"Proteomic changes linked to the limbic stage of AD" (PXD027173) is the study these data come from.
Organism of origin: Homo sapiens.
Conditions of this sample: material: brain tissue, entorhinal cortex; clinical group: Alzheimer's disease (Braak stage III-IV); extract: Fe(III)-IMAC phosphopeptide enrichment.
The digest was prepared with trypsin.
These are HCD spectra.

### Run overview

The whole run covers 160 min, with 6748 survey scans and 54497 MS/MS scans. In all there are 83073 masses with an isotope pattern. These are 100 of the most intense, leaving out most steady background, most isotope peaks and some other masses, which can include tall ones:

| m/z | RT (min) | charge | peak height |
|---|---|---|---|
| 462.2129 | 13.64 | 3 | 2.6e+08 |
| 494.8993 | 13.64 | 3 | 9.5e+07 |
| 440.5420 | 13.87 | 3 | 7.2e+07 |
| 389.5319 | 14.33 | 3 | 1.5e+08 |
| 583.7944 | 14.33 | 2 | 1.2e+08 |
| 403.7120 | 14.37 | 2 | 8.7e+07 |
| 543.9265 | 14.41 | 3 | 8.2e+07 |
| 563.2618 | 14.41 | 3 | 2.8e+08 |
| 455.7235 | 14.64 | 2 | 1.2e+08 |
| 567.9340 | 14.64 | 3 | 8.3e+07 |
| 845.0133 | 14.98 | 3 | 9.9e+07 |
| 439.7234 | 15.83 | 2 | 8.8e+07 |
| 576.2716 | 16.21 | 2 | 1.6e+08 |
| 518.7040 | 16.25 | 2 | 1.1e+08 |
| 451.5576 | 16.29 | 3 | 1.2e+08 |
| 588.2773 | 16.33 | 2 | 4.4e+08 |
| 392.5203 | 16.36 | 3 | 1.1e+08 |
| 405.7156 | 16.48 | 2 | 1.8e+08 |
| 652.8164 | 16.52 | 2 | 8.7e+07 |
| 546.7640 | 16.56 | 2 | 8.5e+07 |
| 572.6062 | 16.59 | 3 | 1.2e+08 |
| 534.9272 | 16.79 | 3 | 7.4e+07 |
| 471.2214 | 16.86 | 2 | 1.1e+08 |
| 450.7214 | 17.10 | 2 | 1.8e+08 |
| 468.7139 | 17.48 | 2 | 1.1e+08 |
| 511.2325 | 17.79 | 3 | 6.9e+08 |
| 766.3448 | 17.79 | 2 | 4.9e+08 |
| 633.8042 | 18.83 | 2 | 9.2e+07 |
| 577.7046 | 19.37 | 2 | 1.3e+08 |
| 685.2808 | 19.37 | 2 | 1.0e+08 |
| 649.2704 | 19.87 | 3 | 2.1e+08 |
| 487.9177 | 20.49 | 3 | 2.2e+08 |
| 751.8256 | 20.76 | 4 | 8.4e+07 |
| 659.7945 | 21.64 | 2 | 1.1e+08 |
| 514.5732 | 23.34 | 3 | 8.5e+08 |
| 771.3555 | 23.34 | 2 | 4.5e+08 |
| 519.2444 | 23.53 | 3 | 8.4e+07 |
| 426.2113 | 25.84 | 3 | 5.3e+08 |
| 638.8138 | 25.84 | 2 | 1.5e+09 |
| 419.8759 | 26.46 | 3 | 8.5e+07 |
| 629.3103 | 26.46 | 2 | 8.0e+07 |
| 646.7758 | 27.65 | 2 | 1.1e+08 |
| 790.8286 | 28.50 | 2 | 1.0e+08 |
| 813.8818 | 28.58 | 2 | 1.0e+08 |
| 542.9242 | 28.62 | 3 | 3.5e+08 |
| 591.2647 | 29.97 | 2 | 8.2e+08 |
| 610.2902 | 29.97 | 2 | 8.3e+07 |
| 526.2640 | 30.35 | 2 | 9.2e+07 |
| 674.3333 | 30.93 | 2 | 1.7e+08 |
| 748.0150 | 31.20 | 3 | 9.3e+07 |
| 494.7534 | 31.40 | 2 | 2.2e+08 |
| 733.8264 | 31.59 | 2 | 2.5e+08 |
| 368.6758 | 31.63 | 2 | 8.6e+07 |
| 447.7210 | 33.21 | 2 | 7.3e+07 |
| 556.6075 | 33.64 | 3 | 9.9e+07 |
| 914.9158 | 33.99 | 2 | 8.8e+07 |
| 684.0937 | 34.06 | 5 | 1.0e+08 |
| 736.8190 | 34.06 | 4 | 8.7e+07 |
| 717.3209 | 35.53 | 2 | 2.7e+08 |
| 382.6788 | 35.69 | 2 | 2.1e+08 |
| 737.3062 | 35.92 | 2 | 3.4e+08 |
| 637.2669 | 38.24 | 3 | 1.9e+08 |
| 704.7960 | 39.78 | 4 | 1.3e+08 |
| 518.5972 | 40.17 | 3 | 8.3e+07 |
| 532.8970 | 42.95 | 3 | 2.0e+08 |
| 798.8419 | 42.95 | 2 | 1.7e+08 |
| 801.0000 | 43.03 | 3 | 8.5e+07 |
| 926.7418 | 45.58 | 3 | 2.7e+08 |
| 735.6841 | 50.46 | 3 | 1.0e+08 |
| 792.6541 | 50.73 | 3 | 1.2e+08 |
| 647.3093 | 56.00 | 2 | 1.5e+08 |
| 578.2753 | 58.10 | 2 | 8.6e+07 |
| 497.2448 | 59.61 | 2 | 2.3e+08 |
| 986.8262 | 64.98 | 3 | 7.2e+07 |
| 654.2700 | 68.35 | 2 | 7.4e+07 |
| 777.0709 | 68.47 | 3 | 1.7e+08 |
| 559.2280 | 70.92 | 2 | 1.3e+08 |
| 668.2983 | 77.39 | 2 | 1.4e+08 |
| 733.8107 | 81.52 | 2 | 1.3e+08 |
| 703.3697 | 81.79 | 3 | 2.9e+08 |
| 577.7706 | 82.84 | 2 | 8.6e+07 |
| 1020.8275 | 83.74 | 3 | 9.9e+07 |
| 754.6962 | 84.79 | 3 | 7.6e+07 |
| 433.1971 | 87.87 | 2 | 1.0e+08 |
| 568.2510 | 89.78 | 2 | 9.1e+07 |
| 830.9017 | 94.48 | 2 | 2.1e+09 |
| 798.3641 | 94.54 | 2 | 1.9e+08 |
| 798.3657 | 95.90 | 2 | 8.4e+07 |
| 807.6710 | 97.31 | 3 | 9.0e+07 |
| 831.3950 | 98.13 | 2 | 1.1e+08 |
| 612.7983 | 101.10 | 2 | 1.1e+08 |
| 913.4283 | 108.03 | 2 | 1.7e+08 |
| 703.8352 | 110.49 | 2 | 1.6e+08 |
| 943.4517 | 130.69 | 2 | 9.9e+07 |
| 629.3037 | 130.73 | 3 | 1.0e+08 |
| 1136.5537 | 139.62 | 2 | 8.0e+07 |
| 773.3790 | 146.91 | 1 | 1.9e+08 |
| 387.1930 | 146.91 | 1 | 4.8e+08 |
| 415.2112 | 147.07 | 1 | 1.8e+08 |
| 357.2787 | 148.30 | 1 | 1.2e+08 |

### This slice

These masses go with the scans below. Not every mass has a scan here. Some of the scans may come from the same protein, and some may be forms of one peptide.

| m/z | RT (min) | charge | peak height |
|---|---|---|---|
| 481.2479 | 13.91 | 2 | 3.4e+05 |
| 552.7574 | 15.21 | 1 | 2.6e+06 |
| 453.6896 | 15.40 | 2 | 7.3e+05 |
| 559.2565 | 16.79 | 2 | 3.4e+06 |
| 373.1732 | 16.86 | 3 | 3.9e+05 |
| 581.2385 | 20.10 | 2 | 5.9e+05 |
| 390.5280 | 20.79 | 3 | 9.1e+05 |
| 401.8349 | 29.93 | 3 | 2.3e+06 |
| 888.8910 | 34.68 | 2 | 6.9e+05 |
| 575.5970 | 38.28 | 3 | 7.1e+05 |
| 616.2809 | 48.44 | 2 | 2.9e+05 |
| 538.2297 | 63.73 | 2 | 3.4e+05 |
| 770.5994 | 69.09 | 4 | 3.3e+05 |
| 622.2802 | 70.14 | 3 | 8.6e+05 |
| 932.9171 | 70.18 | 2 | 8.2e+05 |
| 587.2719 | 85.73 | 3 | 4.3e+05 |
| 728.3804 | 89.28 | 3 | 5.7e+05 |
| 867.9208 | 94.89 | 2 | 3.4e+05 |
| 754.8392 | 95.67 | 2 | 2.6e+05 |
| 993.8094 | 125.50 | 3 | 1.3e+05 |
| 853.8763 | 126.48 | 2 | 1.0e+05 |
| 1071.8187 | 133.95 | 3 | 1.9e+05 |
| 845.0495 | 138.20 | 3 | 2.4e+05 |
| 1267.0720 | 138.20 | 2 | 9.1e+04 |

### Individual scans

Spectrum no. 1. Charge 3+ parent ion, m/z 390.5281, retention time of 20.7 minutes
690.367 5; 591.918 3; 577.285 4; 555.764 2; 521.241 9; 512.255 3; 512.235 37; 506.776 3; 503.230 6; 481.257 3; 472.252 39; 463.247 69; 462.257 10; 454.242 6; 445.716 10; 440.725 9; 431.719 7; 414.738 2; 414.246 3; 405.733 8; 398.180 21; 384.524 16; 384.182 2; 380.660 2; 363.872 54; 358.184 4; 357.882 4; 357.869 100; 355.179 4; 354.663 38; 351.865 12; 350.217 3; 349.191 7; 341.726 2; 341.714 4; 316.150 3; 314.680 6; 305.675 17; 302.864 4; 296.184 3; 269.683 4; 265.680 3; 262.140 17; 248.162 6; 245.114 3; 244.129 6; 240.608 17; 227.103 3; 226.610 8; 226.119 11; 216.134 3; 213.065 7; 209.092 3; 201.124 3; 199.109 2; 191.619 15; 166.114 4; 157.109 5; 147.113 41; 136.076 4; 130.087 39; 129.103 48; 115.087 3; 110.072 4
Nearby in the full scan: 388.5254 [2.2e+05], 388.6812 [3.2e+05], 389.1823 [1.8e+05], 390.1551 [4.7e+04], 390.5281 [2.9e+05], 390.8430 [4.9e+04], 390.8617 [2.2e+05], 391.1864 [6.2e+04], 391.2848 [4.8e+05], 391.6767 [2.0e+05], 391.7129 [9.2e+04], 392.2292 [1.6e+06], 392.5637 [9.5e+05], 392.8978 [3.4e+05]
Peak identities: 129.103 y1-H2O; 130.087 y1-NH3; 147.113 y1; 157.109 b2(2+); 191.619 b3-H3PO4(2+); 201.124 int SL; 240.608 b3(2+); 244.129 y2-H2O; 245.114 y2-NH3; 248.162 b4-H3PO4(2+); 262.140 y2; 296.184 b2-NH3; 305.675 b5-H3PO4(2+); 316.150 int LDS; 349.191 b6-H3PO4(2+); 354.663 b5(2+); 357.869 precursor-H3PO4(3+); 384.524 precursor-H2O(3+); 398.180 b6(2+); 405.733 b7-H3PO4(2+); 445.716 b7-H2O(2+); 462.257 y4; 463.247 b8-H3PO4(2+); 503.230 b8-H2O(2+); 512.235 b8(2+); 577.285 y5; 690.367 y6
Ranking:
1) RRS[Phospho]LDSLDK (85%)
2) RRS[Phospho]LDSIDK (10%)
The sequence fits with Ile and with Leu.
From: Protein furry homolog (FRY, Q5TBA9) (or a close relative)

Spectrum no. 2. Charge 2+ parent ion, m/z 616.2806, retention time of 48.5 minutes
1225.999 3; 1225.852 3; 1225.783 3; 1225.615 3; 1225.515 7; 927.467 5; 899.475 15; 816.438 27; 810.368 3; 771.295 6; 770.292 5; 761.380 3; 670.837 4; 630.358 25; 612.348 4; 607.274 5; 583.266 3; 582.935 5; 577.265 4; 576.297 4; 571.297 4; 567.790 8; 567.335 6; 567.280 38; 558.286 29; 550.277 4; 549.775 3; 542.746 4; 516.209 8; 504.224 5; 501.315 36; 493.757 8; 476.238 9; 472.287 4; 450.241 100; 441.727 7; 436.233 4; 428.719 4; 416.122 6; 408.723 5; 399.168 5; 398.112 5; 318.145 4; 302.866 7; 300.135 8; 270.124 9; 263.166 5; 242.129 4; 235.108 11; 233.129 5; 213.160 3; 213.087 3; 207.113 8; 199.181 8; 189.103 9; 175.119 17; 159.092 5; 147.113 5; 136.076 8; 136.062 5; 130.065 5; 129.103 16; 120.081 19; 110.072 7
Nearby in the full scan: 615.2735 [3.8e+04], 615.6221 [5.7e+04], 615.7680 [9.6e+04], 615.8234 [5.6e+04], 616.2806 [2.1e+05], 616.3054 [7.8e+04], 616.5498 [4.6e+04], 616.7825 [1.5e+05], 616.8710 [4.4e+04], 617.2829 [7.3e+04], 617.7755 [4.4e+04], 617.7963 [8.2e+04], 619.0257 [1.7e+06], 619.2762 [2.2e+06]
Peak identities: 120.081 imm F; 159.092 imm W; 175.119 y1; 207.113 a2; 235.108 b2; 318.145 b3-H3PO4; 398.112 b3-H2O; 408.723 y6(2+); 416.122 b3; 450.241 y7-H3PO4(2+); 493.757 y8-H3PO4(2+); 501.315 y4; 504.224 b4-H3PO4; 542.746 y8(2+); 607.274 precursor-H2O(2+); 612.348 y5-H2O; 630.358 y5; 816.438 y6; 899.475 y7-H3PO4
Ranking:
1) FST[Phospho]WEPTKR (99%)
From: Ubiquitin carboxyl-terminal hydrolase 22 (USP22, Q9UPT9)

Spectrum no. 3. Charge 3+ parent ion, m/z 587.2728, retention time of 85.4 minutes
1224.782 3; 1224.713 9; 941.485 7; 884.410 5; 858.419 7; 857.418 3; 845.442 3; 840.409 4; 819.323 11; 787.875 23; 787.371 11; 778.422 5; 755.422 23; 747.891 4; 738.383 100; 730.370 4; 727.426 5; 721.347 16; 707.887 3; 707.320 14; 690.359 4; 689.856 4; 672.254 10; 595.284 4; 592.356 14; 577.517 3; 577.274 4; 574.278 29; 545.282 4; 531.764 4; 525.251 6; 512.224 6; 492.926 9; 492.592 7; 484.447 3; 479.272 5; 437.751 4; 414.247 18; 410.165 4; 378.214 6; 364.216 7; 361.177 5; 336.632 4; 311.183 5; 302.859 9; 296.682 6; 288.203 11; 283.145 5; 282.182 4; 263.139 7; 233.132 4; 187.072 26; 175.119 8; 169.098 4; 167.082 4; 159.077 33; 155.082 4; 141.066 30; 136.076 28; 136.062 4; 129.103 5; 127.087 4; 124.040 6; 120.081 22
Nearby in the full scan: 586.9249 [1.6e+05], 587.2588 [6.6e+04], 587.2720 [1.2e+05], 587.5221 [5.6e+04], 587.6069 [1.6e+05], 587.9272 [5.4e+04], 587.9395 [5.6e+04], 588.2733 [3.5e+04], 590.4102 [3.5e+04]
Peak identities: 120.081 imm F; 127.087 int PG-CO; 136.076 imm Y; 155.082 int PG; 159.077 a2; 169.098 int PA; 175.119 y1; 187.072 b2; 282.182 int PAL; 288.203 y2; 311.183 int PGR; 336.632 y5(2+); 361.177 y6-H3PO4(2+); 410.165 y6(2+); 414.247 y4-H3PO4; 479.272 int PGRPA; 512.224 y4; 525.251 y13(3+); 574.278 y5-H3PO4; 577.274 b6-NH3; 592.356 int PGRPAL; 672.254 y5; 689.856 y12-H3PO4(2+); 690.359 y12-H3PO4(2+) isotope; 721.347 y6-H3PO4; 738.383 y13-H3PO4(2+); 778.422 b8; 787.371 y13(2+); 819.323 y6; 884.410 y7-H3PO4; 941.485 b9
Ranking:
1) GEPGRPALYFC[Carbamidomethyl]GS[Phospho]IR (99%)
From: 5-hydroxymethyl-dUMP N-hydrolase (DNPH1, O43598)

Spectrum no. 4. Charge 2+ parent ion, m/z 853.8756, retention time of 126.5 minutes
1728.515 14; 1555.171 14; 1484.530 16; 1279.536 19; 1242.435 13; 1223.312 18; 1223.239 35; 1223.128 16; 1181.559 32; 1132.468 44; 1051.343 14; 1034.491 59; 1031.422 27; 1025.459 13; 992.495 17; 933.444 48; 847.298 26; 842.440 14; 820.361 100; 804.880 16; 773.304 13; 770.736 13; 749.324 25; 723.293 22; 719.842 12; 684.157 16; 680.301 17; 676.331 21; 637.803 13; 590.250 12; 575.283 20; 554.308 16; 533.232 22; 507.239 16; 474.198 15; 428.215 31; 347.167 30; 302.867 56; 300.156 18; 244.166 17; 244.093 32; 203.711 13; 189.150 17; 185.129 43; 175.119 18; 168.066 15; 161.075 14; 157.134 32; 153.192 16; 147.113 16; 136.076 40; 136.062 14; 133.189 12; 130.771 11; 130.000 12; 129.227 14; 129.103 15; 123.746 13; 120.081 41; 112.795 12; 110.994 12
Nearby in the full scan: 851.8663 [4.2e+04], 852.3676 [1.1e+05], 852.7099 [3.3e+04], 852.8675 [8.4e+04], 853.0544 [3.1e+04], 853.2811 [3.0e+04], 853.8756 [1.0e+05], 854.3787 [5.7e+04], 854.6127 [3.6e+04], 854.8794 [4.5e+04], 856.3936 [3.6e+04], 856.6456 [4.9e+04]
Peak identities: 120.081 imm F; 157.134 a2; 175.119 y1; 185.129 b2; 244.093 int DQ; 300.156 b3; 347.167 y3; 428.215 b4; 533.232 y5; 575.283 b5; 676.331 b6; 680.301 y6; 749.324 y7-H3PO4; 804.880 precursor-H3PO4(2+); 820.361 y8-H3PO4; 842.440 b8-H2O; 847.298 y7; 933.444 y9-H3PO4; 1031.422 y9; 1034.491 y10-H3PO4; 1132.468 y10; 1181.559 y11-H3PO4; 1279.536 y11
Ranking:
1) ALDQFTLAS[Phospho]FGEGDR (99%)
From: Protein furry homolog (FRY, Q5TBA9)

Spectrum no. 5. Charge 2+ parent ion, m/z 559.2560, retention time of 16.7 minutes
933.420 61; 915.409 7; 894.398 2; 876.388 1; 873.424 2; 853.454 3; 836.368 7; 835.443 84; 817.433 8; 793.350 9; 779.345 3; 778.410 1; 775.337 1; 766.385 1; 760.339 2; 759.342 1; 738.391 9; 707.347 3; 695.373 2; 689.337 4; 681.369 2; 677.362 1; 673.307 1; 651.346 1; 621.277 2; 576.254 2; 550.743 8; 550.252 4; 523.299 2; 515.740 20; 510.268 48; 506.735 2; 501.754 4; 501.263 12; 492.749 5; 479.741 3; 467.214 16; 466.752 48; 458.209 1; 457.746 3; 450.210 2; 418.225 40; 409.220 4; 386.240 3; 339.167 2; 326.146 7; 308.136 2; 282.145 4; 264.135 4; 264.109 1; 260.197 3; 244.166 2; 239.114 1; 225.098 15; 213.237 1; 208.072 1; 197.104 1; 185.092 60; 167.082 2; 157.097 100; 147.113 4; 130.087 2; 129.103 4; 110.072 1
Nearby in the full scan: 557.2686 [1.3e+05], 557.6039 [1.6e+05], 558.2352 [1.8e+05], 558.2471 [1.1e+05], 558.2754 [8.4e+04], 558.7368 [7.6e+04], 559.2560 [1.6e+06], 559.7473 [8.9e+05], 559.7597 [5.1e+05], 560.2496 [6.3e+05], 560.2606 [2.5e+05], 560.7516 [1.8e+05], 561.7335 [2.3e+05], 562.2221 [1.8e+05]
Peak identities: 110.072 imm H; 129.103 y1-H2O; 130.087 y1-NH3; 147.113 y1; 157.097 a2; 167.082 b2-H2O; 185.092 b2; 239.114 int TH; 260.197 y2; 264.135 b3-H2O; 282.145 b3; 339.167 b4; 386.240 y4-H3PO4; 418.225 y9-H3PO4(2+); 450.210 int PGGTH; 458.209 y9-H2O(2+); 466.752 y10-H3PO4(2+); 467.214 y9(2+); 506.735 y10-H2O(2+); 510.268 precursor-H3PO4(2+); 515.740 y10(2+); 523.299 y5-H3PO4; 550.252 precursor-H2O(2+); 550.743 precursor-NH3(2+); 621.277 y5; 673.307 b8-H2O; 681.369 y7-H3PO4; 738.391 y8-H3PO4; 760.339 b9-H3PO4; 779.345 y7; 835.443 y9-H3PO4; 836.368 y8; 873.424 b10-H3PO4; 915.409 y9-H2O; 933.420 y9
Ranking:
1) SPPGGTHGS[Phospho]LK (95%)
2) SPPGGT[Phospho]HGSLK (5%)
The site of the modification is ambiguous.
From: Adhesion G protein-coupled receptor L1 (ADGRL1, O94910)

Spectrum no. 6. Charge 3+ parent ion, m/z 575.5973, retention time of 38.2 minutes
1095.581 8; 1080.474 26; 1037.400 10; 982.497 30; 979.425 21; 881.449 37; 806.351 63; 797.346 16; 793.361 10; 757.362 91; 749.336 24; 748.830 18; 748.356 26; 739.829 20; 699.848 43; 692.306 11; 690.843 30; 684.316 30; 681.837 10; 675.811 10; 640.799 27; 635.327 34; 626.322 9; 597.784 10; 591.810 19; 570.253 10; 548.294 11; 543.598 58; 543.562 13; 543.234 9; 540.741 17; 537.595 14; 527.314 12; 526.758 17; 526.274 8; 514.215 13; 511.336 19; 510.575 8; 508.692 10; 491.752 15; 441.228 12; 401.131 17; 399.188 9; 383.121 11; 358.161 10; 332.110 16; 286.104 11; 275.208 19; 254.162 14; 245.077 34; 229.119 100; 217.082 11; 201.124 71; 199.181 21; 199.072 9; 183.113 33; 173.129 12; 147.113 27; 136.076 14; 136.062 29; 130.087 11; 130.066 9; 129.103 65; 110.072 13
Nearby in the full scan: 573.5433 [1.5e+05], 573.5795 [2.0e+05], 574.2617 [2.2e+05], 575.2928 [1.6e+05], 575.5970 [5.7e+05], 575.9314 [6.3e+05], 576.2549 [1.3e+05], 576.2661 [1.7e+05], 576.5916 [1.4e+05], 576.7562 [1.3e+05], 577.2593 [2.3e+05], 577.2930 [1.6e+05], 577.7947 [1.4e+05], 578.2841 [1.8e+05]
Peak identities: 110.072 imm H; 129.103 y1-H2O; 130.087 y1-NH3; 147.113 y1; 199.072 int ES-H2O; 201.124 a2; 217.082 int ES; 229.119 b2; 245.077 int DE; 275.208 y2; 332.110 int DES; 358.161 b3; 441.228 y8-H3PO4(2+); 491.752 y9-H3PO4(2+); 511.336 y4; 514.215 b5-H2O; 540.741 y9(2+); 548.294 y10-H3PO4(2+); 591.810 y11-H3PO4(2+); 635.327 y12-H3PO4(2+); 640.799 y11(2+); 684.316 y12(2+); 699.848 y13-H3PO4(2+); 739.829 y13-H2O(2+); 748.830 y13(2+); 749.336 y13(2+) isotope; 757.362 y14-H3PO4(2+); 793.361 y6; 797.346 y14-H2O(2+); 806.351 y14(2+); 881.449 y8-H3PO4; 979.425 y8; 982.497 y9-H3PO4; 1080.474 y9; 1095.581 y10-H3PO4
Ranking:
1) IDESSLTGES[Phospho]DHVKK (99%)
From: Plasma membrane calcium-transporting ATPase 1 (ATP2B1, P20020) (or a close relative)

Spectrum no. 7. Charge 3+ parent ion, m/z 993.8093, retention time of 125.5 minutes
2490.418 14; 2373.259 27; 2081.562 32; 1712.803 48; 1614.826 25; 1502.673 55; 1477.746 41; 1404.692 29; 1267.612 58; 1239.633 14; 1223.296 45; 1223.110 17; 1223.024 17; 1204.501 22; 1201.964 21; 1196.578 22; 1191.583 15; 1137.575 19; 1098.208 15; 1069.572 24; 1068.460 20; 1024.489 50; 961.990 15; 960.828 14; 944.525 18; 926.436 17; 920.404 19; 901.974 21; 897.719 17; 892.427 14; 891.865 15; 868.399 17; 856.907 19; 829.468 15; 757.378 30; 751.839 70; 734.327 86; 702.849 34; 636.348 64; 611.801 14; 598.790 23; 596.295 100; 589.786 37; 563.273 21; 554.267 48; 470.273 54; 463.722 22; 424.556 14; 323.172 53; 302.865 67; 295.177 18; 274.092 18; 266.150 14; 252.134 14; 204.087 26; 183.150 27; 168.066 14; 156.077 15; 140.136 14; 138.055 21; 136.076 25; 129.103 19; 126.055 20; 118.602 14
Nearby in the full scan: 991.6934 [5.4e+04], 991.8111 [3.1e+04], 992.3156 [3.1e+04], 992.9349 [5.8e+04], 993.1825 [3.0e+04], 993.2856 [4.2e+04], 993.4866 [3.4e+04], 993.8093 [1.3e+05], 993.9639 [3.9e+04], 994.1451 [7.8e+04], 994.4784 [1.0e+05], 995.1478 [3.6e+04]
Peak identities: 470.273 y4; 554.267 b11-H2O(2+); 563.273 b11(2+); 589.786 b12-H2O(2+); 598.790 b12(2+); 636.348 y6-H3PO4; 702.849 y12-H3PO4(2+); 734.327 y6; 751.839 y12(2+); 856.907 y14(2+); 868.399 b8; 892.427 y15(2+); 920.404 y7; 1024.489 b10; 1196.578 b12; 1267.612 b13; 1404.692 y12-H3PO4; 1477.746 b15; 1502.673 y12; 1614.826 y14-H3PO4; 1712.803 y14
Ranking:
1) LHEC[Carbamidomethyl]SVAAGVTAAPLPLEDQWPS[Phospho]PPTR (90%)
From: SHC-transforming protein 2 (SHC2, P98077)

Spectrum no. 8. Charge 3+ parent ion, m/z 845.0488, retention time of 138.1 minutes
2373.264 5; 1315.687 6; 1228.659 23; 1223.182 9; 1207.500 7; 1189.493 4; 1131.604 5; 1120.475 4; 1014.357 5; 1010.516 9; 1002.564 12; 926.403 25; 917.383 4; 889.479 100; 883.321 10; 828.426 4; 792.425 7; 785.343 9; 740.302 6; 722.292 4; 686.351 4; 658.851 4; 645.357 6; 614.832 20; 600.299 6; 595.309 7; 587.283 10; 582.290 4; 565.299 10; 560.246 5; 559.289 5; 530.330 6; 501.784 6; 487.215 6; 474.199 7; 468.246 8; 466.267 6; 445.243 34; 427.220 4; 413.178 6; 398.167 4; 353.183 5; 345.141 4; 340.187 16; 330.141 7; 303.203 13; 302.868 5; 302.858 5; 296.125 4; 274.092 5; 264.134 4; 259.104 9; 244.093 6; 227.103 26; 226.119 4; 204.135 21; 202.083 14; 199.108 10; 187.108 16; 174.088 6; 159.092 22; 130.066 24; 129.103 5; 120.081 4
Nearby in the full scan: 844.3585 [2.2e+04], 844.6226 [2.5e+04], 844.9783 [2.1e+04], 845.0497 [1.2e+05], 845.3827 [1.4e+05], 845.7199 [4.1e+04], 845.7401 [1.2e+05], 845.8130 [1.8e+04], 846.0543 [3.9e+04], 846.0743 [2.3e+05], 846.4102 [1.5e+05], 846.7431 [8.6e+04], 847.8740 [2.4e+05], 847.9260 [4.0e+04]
Peak identities: 120.081 imm F; 129.103 y1-H2O; 159.092 imm W; 174.088 a2; 187.108 y2-NH3; 199.108 int PE-CO; 202.083 b2; 204.135 y2; 227.103 int PE; 259.104 b3; 303.203 y3; 330.141 b4; 340.187 int PEL; 413.178 b5-H3PO4; 427.220 int SPEL; 445.243 y8(2+); 474.199 int PFDN; 501.784 y9(2+); 530.330 y5; 560.246 b6-H3PO4; 587.283 int PFDNI; 614.832 y11(2+); 645.357 y6; 686.351 int PFDNIV; 792.425 y7; 889.479 y8; 1002.564 y9; 1014.357 b10-H2O; 1120.475 b11-H3PO4; 1131.604 y10; 1207.500 b12-H3PO4; 1228.659 y11; 1315.687 y12
Ranking:
1) NSGAT[Phospho]FTEGSWSPELPFDNIVGK (55%)
2) NSGATFT[Phospho]EGSWSPELPFDNIVGK (25%)
3) NSGATFTEGS[Phospho]WSPELPFDNIVGK (20%)
The site of the modification is ambiguous.
From: Adenylate cyclase type 8 (ADCY8, P40145)

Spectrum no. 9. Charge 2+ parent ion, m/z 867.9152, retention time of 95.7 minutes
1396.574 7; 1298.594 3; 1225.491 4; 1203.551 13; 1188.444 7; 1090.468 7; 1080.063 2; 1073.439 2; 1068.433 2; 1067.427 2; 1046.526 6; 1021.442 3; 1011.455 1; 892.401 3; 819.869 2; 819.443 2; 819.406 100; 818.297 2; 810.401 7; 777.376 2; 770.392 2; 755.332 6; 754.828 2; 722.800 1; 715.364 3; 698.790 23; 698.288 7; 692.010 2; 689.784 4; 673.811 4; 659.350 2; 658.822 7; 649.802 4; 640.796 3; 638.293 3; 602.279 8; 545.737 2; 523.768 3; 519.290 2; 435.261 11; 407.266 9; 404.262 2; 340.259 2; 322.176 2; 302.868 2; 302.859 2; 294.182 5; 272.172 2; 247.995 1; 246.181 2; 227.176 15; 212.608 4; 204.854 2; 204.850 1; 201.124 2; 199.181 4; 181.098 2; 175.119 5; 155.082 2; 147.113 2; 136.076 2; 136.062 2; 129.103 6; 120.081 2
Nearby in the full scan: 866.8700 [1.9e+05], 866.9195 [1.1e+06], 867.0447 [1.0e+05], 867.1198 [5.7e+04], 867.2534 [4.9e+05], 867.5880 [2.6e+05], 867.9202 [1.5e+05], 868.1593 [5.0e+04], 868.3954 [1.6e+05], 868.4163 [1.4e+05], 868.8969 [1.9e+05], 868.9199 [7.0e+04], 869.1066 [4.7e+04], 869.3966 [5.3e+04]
Peak identities: 129.103 y1-H2O; 147.113 y1; 199.181 a2; 227.176 b2; 246.181 y2; 340.259 b3; 698.288 y13(2+); 754.828 y14(2+); 1067.427 y9; 1068.433 y9 isotope
Ranking:
1) LLLPGSSPSS[Phospho]PEDEVK (65%)
2) LLLPGSSPS[Phospho]SPEDEVK (15%)
3) LLLPGSS[Phospho]PSSPEDEVK (5%)
The site of the modification is ambiguous.
From: Protein furry homolog (FRY, Q5TBA9)

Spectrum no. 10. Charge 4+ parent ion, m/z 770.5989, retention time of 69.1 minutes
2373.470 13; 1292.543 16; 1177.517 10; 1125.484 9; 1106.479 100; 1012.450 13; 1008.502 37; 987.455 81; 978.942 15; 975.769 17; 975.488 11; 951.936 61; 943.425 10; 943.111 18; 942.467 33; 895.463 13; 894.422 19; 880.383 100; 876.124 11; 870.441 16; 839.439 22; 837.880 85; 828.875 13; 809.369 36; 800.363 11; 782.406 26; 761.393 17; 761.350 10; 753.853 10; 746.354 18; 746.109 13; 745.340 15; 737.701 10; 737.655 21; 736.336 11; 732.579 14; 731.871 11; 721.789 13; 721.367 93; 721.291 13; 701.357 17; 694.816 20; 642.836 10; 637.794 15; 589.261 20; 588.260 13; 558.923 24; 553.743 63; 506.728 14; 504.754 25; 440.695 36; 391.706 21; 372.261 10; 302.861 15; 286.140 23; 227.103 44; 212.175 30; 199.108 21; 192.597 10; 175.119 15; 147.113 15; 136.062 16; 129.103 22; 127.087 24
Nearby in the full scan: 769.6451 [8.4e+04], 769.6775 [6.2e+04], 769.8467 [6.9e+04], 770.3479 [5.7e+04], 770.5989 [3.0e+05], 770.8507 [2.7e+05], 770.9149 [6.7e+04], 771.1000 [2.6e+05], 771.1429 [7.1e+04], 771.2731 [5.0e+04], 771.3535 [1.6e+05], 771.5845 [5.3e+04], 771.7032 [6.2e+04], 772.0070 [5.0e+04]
Peak identities: 127.087 a2; 129.103 y1-H2O; 147.113 y1; 199.108 int PE-CO; 227.103 int PE; 286.140 int GLD; 372.261 y3; 391.706 y7-H3PO4(2+); 440.695 y7(2+); 504.754 y9-H3PO4(2+); 506.728 b9(2+); 553.743 y9(2+); 558.923 b15(3+); 588.260 b10(2+); 589.261 y10(2+); 637.794 b11(2+); 694.816 b12(2+); 736.336 b13-H2O(2+); 745.340 b13(2+); 746.109 precursor-H3PO4(4+); 746.354 precursor-H3PO4(4+) isotope; 782.406 y7-H3PO4; 800.363 b14-H2O(2+); 809.369 b14(2+); 828.875 b15-H2O(2+); 837.880 b15(2+); 880.383 y7; 894.422 b16(2+); 943.425 y24(3+); 951.936 b17(2+); 975.769 y25(3+); 978.942 b18-NH3(2+); 987.455 b18(2+); 1008.502 y9-H3PO4; 1012.450 b9; 1106.479 y9; 1177.517 y10; 1292.543 y11
Ranking:
1) GPPDHEEHLYVNTQGLDAPEPEDS[Phospho]PKK (99%)
From: SHC-transforming protein 2 (SHC2, P98077)

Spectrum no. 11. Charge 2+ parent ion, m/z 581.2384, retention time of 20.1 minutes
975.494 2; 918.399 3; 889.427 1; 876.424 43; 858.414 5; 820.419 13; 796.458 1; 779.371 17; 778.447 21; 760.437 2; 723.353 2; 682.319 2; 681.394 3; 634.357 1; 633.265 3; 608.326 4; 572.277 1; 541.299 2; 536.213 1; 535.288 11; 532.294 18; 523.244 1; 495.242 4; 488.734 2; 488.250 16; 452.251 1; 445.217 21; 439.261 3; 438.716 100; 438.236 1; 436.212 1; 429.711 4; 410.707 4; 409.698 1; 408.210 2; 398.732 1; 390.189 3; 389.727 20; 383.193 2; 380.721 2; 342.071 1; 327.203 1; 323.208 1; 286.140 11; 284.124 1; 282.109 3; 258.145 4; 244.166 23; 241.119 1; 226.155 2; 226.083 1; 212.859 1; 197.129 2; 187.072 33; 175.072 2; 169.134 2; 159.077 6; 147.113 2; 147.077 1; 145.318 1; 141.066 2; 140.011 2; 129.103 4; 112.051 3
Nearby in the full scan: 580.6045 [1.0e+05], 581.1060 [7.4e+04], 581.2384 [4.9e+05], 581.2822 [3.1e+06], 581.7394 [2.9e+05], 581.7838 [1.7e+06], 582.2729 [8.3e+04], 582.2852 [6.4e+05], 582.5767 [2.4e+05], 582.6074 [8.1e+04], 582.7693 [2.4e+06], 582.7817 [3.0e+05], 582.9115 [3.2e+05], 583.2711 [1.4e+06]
Peak identities: 129.103 y1-H2O; 147.077 a2; 147.113 y1; 175.072 b2; 342.071 b3; 408.210 y4; 410.707 y8(2+); 445.217 y9-H3PO4(2+); 488.734 y10-H3PO4(2+); 495.242 y5; 608.326 y6; 723.353 y7; 889.427 y9-H3PO4
Ranking:
1) SSS[Phospho]PDLSSSSK (90%)
From: Protein furry homolog (FRY, Q5TBA9)

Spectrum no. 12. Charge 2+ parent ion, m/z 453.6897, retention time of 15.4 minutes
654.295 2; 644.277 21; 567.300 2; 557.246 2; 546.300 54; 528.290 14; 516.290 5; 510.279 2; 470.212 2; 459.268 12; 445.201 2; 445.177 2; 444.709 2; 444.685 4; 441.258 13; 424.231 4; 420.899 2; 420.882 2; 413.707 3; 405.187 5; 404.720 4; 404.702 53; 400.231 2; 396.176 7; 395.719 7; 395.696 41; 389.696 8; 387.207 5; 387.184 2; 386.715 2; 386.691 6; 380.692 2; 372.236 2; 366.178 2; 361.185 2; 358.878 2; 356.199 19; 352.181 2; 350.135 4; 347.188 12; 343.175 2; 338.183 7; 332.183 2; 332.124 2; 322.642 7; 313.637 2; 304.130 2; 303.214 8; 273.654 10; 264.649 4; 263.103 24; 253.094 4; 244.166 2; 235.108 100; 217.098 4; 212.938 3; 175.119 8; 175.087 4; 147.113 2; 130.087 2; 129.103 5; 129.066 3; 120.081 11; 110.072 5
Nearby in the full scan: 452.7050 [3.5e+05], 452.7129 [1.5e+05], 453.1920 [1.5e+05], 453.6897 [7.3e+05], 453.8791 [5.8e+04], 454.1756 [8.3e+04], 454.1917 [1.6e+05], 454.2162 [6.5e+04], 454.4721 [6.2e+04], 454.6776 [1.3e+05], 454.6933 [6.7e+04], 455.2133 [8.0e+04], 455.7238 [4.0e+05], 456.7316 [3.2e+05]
Peak identities: 120.081 imm F; 175.119 y1; 235.108 a2; 263.103 b2; 273.654 y5-H3PO4(2+); 303.214 y2; 313.637 y5-H2O(2+); 322.642 y5(2+); 332.124 b3-H2O; 347.188 y6-H3PO4(2+); 350.135 b3; 372.236 y3-H3PO4; 396.176 y6(2+); 404.702 precursor-H3PO4(2+); 444.685 precursor-H2O(2+); 445.177 precursor-NH3(2+); 459.268 y4-H3PO4; 470.212 y3; 546.300 y5-H3PO4; 557.246 y4; 644.277 y5
Ranking:
1) DFSSS[Phospho]KR (90%)
2) DFSS[Phospho]SKR (10%)
The site of the modification is ambiguous.
From: Syntaxin-binding protein 1 (STXBP1, P61764)

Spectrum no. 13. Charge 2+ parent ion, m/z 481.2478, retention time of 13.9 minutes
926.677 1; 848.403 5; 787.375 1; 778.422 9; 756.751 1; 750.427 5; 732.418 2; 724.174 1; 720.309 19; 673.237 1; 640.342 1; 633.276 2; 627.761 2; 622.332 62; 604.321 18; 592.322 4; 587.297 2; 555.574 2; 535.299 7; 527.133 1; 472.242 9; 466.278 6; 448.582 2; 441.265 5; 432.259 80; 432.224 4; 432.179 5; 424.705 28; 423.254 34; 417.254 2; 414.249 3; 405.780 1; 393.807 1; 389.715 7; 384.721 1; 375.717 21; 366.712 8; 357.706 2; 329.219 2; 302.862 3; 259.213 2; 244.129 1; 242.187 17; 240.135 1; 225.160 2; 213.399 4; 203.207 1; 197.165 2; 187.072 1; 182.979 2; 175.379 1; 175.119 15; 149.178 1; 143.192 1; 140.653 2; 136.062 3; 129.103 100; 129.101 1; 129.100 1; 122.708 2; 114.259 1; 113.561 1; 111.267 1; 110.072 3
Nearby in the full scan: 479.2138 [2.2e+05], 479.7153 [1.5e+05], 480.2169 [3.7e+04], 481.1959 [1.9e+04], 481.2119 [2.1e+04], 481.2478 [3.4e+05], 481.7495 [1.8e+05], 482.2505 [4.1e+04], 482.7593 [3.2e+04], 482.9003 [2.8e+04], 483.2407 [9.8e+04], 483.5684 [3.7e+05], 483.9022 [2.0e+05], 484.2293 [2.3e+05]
Peak identities: 175.119 y1; 225.160 b2-NH3; 242.187 b2; 329.219 b3; 375.717 y6-H3PO4(2+); 424.705 y6(2+); 432.259 precursor-H3PO4(2+); 466.278 y3; 472.242 precursor-H2O(2+); 535.299 y4-H3PO4; 622.332 y5-H3PO4; 633.276 y4; 720.309 y5; 750.427 y6-H3PO4; 787.375 b6; 848.403 y6
Ranking:
1) IKSS[Phospho]YKR (99%)
From: Non-selective voltage-gated ion channel VDAC2 (VDAC2, P45880)

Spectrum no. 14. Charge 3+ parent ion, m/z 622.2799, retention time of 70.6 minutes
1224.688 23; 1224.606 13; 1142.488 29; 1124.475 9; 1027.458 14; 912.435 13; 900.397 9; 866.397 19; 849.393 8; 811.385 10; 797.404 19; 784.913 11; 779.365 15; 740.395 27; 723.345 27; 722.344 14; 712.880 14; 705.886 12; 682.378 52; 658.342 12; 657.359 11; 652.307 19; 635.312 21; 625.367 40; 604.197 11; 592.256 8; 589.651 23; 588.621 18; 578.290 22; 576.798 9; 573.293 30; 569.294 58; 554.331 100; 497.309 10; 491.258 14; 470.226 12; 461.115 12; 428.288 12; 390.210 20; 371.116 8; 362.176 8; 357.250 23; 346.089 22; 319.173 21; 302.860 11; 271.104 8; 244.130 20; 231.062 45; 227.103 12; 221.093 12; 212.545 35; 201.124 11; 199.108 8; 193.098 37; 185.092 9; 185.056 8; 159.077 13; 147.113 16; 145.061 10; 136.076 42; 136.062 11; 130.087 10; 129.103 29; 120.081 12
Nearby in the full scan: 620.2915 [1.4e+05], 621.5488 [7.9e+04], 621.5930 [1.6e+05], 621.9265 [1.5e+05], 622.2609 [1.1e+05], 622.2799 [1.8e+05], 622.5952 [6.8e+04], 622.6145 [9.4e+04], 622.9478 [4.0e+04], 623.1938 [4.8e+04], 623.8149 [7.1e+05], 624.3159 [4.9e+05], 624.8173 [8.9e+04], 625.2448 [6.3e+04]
Peak identities: 129.103 y1-H2O; 130.087 y1-NH3; 147.113 y1; 227.103 b4-NH3(2+); 231.062 int DD; 346.089 int DDD; 357.250 y3; 362.176 y7(2+); 428.288 y4; 461.115 int DDDD; 470.226 b4; 497.309 y5-H3PO4; 554.331 y6-H3PO4; 569.294 b5; 625.367 y7-H3PO4; 652.307 y6; 682.378 b6; 723.345 y7; 740.395 y8-H3PO4; 797.404 b7; 912.435 b8; 1027.458 b9; 1124.475 b10-H2O; 1142.488 b10
Ranking:
1) KPEDVLDDDDAGS[Phospho]APLK (99%)
From: Basigin (BSG, P35613)

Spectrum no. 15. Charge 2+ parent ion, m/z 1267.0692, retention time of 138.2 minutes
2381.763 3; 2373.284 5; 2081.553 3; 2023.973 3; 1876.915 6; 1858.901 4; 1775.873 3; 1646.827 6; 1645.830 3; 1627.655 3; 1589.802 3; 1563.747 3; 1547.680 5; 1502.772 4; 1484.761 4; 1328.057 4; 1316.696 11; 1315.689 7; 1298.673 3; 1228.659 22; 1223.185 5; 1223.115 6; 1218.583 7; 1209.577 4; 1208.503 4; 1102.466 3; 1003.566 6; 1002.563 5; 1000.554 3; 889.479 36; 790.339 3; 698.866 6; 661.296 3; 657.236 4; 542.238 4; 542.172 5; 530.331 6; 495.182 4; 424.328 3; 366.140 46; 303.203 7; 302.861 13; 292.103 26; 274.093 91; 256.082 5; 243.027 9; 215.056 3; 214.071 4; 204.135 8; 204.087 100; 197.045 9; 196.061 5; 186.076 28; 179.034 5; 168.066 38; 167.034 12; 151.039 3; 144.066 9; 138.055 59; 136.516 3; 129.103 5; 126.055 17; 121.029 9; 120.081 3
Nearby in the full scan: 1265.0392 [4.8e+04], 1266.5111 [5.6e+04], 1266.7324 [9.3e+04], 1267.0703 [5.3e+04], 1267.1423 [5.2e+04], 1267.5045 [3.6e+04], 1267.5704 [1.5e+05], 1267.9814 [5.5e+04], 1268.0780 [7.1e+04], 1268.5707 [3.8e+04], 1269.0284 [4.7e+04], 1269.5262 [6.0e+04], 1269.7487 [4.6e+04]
Peak identities: 120.081 imm F; 129.103 y1-H2O; 204.135 y2; 303.203 y3; 530.331 y5; 661.296 b7-H3PO4; 790.339 b8-H3PO4; 889.479 y8; 1002.563 y9; 1003.566 y9 isotope; 1228.659 y11; 1298.673 y12-NH3; 1315.689 y12; 1316.696 y12 isotope; 1645.830 y15; 1646.827 y15 isotope; 1858.901 y17-NH3
Ranking:
1) NSGAT[Phospho]FTEGSWSPELPFDNIVGK (50%)
2) NSGATFT[Phospho]EGSWSPELPFDNIVGK (20%)
3) NSGATFTEGS[Phospho]WSPELPFDNIVGK (10%)
4) NS[Phospho]GATFTEGSWSPELPFDNIVGK (5%)
The site of the modification is ambiguous.
From: Adenylate cyclase type 8 (ADCY8, P40145)

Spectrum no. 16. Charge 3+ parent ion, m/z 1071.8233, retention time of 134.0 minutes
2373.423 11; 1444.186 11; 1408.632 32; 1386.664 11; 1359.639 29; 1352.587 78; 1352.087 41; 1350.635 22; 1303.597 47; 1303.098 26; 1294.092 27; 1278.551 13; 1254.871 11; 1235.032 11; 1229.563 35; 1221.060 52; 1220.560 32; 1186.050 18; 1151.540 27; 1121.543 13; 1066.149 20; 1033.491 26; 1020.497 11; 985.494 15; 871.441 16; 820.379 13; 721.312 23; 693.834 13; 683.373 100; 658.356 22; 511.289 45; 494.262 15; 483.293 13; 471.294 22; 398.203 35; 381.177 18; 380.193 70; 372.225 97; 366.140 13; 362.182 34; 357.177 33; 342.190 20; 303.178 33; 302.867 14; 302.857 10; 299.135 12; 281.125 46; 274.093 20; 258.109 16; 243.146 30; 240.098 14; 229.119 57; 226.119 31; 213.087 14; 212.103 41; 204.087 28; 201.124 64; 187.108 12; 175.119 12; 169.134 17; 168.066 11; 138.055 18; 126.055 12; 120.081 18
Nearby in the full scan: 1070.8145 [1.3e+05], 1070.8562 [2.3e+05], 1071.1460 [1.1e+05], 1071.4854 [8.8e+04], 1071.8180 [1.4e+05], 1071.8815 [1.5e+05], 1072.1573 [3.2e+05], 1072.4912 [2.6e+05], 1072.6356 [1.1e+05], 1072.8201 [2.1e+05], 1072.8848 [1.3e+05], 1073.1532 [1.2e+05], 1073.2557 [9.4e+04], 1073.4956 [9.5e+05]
Peak identities: 120.081 imm F; 175.119 y1; 187.108 int SV; 201.124 int SL; 212.103 b2; 229.119 int DL; 281.125 b3-H2O; 299.135 b3; 303.178 y3; 380.193 b4-H2O; 381.177 b4-NH3; 398.203 b4; 483.293 a5; 494.262 b5-NH3; 511.289 b5; 658.356 b6; 693.834 y13(2+); 721.312 y7; 820.379 y8; 871.441 y16(2+); 985.494 y18(2+); 1020.497 y10; 1066.149 precursor-NH3(3+); 1121.543 y11; 1151.540 y21(2+); 1186.050 y22-H3PO4(2+); 1229.563 y23-H3PO4(2+); 1235.032 y22(2+); 1278.551 y23(2+); 1303.098 y24-H3PO4(2+); 1303.597 y24-H3PO4(2+) isotope; 1352.087 y24(2+); 1352.587 y24(2+) isotope; 1359.639 y25-H3PO4(2+); 1386.664 y13; 1408.632 y25(2+)
Ranking:
1) NPSVIFSS[Phospho]C[Carbamidomethyl]GDLDLLEHQTSLVSSEDGAR (99%)
From: Protein furry homolog (FRY, Q5TBA9)

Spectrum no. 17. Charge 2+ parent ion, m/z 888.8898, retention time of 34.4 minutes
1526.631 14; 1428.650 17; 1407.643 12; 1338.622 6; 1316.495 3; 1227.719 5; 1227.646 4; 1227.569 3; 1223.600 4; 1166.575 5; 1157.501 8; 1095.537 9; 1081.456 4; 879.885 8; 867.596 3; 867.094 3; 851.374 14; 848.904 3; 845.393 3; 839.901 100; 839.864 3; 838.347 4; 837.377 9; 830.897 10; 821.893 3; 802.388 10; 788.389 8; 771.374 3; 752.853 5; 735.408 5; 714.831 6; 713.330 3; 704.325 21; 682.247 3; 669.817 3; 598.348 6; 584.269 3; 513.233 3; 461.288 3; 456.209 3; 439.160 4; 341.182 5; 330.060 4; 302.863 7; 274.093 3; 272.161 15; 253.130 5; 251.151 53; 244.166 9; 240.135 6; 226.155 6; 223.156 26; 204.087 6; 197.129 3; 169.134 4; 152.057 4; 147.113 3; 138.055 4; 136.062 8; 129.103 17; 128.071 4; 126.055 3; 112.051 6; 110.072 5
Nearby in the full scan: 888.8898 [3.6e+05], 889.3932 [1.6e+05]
Peak identities: no assignments
Ranking: unknown

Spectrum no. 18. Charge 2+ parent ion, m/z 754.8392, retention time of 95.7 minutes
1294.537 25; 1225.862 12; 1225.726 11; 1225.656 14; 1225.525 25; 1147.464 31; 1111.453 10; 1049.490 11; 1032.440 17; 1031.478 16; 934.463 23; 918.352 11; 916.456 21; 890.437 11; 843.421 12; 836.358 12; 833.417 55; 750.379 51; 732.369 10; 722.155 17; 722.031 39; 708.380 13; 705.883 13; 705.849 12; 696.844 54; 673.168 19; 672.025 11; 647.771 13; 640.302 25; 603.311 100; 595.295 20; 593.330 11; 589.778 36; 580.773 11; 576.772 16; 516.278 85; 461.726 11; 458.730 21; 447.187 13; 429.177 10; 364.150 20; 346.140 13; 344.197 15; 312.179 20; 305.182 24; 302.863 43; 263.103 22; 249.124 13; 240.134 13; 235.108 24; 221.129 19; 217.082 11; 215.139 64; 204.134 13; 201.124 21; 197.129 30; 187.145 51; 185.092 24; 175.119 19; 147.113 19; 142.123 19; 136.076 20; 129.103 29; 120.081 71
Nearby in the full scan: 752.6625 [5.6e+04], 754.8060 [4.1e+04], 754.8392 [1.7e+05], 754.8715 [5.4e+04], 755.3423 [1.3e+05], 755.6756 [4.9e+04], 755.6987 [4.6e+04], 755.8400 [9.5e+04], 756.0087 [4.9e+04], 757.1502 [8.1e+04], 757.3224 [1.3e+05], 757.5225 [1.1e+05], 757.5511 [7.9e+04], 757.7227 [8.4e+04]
Peak identities: 120.081 imm F; 129.103 y1-H2O; 147.113 y1; 185.092 int SP; 187.145 a2; 197.129 b2-H2O; 204.134 y2; 215.139 b2; 217.082 int DT; 221.129 int TF-CO; 235.108 int FS; 249.124 int TF; 263.103 int FD; 305.182 y3; 344.197 b3-H2O; 346.140 int TFD-H2O; 364.150 int TFD; 516.278 y5; 603.311 y6; 647.771 y11(2+); 705.849 precursor-H3PO4(2+); 732.369 y7-H2O; 750.379 y7; 833.417 y8-H3PO4; 934.463 y9-H3PO4; 1032.440 y9; 1049.490 y10-H3PO4; 1147.464 y10; 1294.537 y11
Ranking:
1) LTFDTT[Phospho]FSPNTGK (75%)
2) LTFDT[Phospho]TFSPNTGK (15%)
The site of the modification is ambiguous.
From: Non-selective voltage-gated ion channel VDAC2 (VDAC2, P45880)

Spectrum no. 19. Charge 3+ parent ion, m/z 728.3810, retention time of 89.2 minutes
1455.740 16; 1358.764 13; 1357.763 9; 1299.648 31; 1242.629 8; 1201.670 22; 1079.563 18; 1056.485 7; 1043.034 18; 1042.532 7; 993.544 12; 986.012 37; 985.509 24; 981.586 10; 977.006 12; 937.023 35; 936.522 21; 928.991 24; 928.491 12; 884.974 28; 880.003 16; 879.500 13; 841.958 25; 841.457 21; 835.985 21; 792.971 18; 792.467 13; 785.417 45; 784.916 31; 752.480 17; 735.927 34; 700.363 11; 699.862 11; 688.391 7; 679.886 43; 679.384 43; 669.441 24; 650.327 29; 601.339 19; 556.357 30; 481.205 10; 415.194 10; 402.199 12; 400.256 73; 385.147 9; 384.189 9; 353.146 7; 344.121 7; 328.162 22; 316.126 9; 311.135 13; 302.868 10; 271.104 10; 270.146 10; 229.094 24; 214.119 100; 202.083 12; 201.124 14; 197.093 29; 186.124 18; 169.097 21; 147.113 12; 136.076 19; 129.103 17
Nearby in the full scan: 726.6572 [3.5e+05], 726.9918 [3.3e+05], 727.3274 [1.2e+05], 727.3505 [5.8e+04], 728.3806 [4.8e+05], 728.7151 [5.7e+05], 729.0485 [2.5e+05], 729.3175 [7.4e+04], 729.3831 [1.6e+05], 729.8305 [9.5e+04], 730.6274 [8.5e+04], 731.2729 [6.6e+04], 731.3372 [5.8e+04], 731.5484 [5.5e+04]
Peak identities: 129.103 y1-H2O; 136.076 imm Y; 147.113 y1; 186.124 a2; 197.093 b2-NH3; 201.124 int SL; 202.083 int NS; 214.119 b2; 229.094 int NN; 311.135 b3-NH3; 316.126 int NNS; 328.162 b3; 400.256 y4; 402.199 int NSSL; 415.194 b4; 556.357 y5; 601.339 y11-H3PO4(2+); 650.327 y11(2+); 669.441 y6; 679.384 y13-H3PO4(2+); 679.886 y13-H3PO4(2+) isotope; 699.862 y12(2+); 700.363 y12(2+) isotope; 735.927 y14-H3PO4(2+); 752.480 y7-H3PO4; 784.916 y14(2+); 785.417 b8; 792.467 y15-H3PO4(2+); 792.971 y15-H3PO4(2+) isotope; 835.985 y16-H3PO4(2+); 841.457 y15(2+); 841.958 y15(2+) isotope; 879.500 y17-H3PO4(2+); 880.003 y17-H3PO4(2+) isotope; 884.974 y16(2+); 928.491 y17(2+); 928.991 y17(2+) isotope; 936.522 y18-H3PO4(2+); 937.023 y18-H3PO4(2+) isotope; 977.006 y18-NH3(2+); 981.586 y9-H3PO4; 985.509 y18(2+); 986.012 y18(2+) isotope; 993.544 y19-H3PO4(2+); 1042.532 y19(2+); 1043.034 y19(2+) isotope; 1079.563 y9; 1201.670 y11-H3PO4; 1242.629 y10; 1299.648 y11; 1357.763 y13-H3PO4; 1358.764 y13-H3PO4 isotope; 1455.740 y13
Ranking:
1) VNNSSLIGVGYTQT[Phospho]LRPGVK (95%)
From: Non-selective voltage-gated ion channel VDAC2 (VDAC2, P45880)

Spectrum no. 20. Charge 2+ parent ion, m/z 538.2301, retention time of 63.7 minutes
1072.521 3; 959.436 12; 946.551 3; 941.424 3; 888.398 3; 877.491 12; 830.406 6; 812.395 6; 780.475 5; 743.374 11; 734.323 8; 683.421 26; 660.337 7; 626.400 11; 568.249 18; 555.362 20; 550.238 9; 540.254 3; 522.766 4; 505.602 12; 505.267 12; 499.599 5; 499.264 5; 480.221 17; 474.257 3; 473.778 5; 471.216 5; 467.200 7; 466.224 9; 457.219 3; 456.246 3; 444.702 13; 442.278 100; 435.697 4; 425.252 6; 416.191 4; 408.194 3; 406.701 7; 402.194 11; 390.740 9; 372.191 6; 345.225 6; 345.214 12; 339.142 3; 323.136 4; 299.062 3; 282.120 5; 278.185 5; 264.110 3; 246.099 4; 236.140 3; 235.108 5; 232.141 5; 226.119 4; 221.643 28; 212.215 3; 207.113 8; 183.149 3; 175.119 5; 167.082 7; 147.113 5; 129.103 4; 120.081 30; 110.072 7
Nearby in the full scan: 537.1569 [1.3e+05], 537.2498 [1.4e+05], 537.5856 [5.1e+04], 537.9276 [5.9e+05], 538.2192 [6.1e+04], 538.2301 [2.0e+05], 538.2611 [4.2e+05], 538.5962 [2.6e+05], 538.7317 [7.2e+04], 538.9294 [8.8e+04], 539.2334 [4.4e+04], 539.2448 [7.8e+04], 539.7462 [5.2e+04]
Relative to scan 2, the neutral mass is about 156.10 Da lighter. Recurring here: that scan's b2. Moved by the same mass: scan 2's y4 to 345.214 (y3 here), y5 to 474.257 (y4 here), y6 to 660.337 (y5 here).
Peak identities: 120.081 imm F; 129.103 y1-H2O; 147.113 y1; 207.113 a2; 235.108 b2; 345.214 y3; 372.191 y6-H3PO4(2+); 456.246 y4-H2O; 474.257 y4; 660.337 y5; 743.374 y6-H3PO4; 830.406 y7-H3PO4
Ranking:
1) FST[Phospho]WEPTK (99%)
From: Ubiquitin carboxyl-terminal hydrolase 22 (USP22, Q9UPT9)

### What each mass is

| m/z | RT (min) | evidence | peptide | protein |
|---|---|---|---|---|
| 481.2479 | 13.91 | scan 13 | IKSS[Phospho]YKR | VDAC2 |
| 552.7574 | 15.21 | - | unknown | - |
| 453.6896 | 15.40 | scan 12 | DFSSS[Phospho]KR (site uncertain) | STXBP1 |
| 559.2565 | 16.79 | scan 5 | SPPGGTHGS[Phospho]LK (site uncertain) | ADGRL1 |
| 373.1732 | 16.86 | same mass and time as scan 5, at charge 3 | SPPGGTHGS[Phospho]LK (site uncertain) | ADGRL1 |
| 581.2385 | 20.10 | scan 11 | SSS[Phospho]PDLSSSSK | FRY |
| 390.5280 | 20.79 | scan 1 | RRS[Phospho]LDSLDK | FRY (or a close relative) |
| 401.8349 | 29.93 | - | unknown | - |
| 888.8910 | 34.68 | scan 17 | unknown | - |
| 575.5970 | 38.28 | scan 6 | IDESSLTGES[Phospho]DHVKK | ATP2B1 (or a close relative) |
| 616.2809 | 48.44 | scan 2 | FST[Phospho]WEPTKR | USP22 |
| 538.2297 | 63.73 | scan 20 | FST[Phospho]WEPTK | USP22 |
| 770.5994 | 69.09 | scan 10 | GPPDHEEHLYVNTQGLDAPEPEDS[Phospho]PKK | SHC2 |
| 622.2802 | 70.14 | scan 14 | KPEDVLDDDDAGS[Phospho]APLK | BSG |
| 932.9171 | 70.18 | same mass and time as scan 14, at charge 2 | KPEDVLDDDDAGS[Phospho]APLK | BSG |
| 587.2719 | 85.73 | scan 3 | GEPGRPALYFC[Carbamidomethyl]GS[Phospho]IR | DNPH1 |
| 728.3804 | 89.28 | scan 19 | VNNSSLIGVGYTQT[Phospho]LRPGVK | VDAC2 |
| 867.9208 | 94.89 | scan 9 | LLLPGSSPSS[Phospho]PEDEVK (site uncertain) | FRY |
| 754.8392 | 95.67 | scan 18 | LTFDTT[Phospho]FSPNTGK (site uncertain) | VDAC2 |
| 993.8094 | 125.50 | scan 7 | LHEC[Carbamidomethyl]SVAAGVTAAPLPLEDQWPS[Phospho]PPTR | SHC2 |
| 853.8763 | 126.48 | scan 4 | ALDQFTLAS[Phospho]FGEGDR | FRY |
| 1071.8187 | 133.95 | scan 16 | NPSVIFSS[Phospho]C[Carbamidomethyl]GDLDLLEHQTSLVSSEDGAR | FRY |
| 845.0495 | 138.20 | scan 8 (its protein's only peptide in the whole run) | NSGAT[Phospho]FTEGSWSPELPFDNIVGK (site uncertain) | ADCY8 (rests on one peptide) |
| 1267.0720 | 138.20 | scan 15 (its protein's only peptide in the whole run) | NSGAT[Phospho]FTEGSWSPELPFDNIVGK (site uncertain) | ADCY8 (rests on one peptide) |

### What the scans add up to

- Scans 1, 4, 9, 11 and 16: 5 peptides of Protein furry homolog (FRY, Q5TBA9). These scans cover residues 1374-1389, 1938-1948, 2413-2441, 2485-2493 and 2641-2655 of its 3013 residues. 1 of the peptides could also come from a close relative.
- Scans 2 and 20: 2 peptides of Ubiquitin carboxyl-terminal hydrolase 22 (USP22, Q9UPT9). These scans cover residues 145-153 of its 525 residues.
- Scans 7 and 10: 2 peptides of SHC-transforming protein 2 (SHC2, P98077). These scans cover residues 405-431 and 445-471 of its 582 residues.
- Scans 13, 18 and 19: 3 peptides of Non-selective voltage-gated ion channel VDAC2 (VDAC2, P45880). These scans cover residues 108-120, 125-131 and 248-267 of its 294 residues.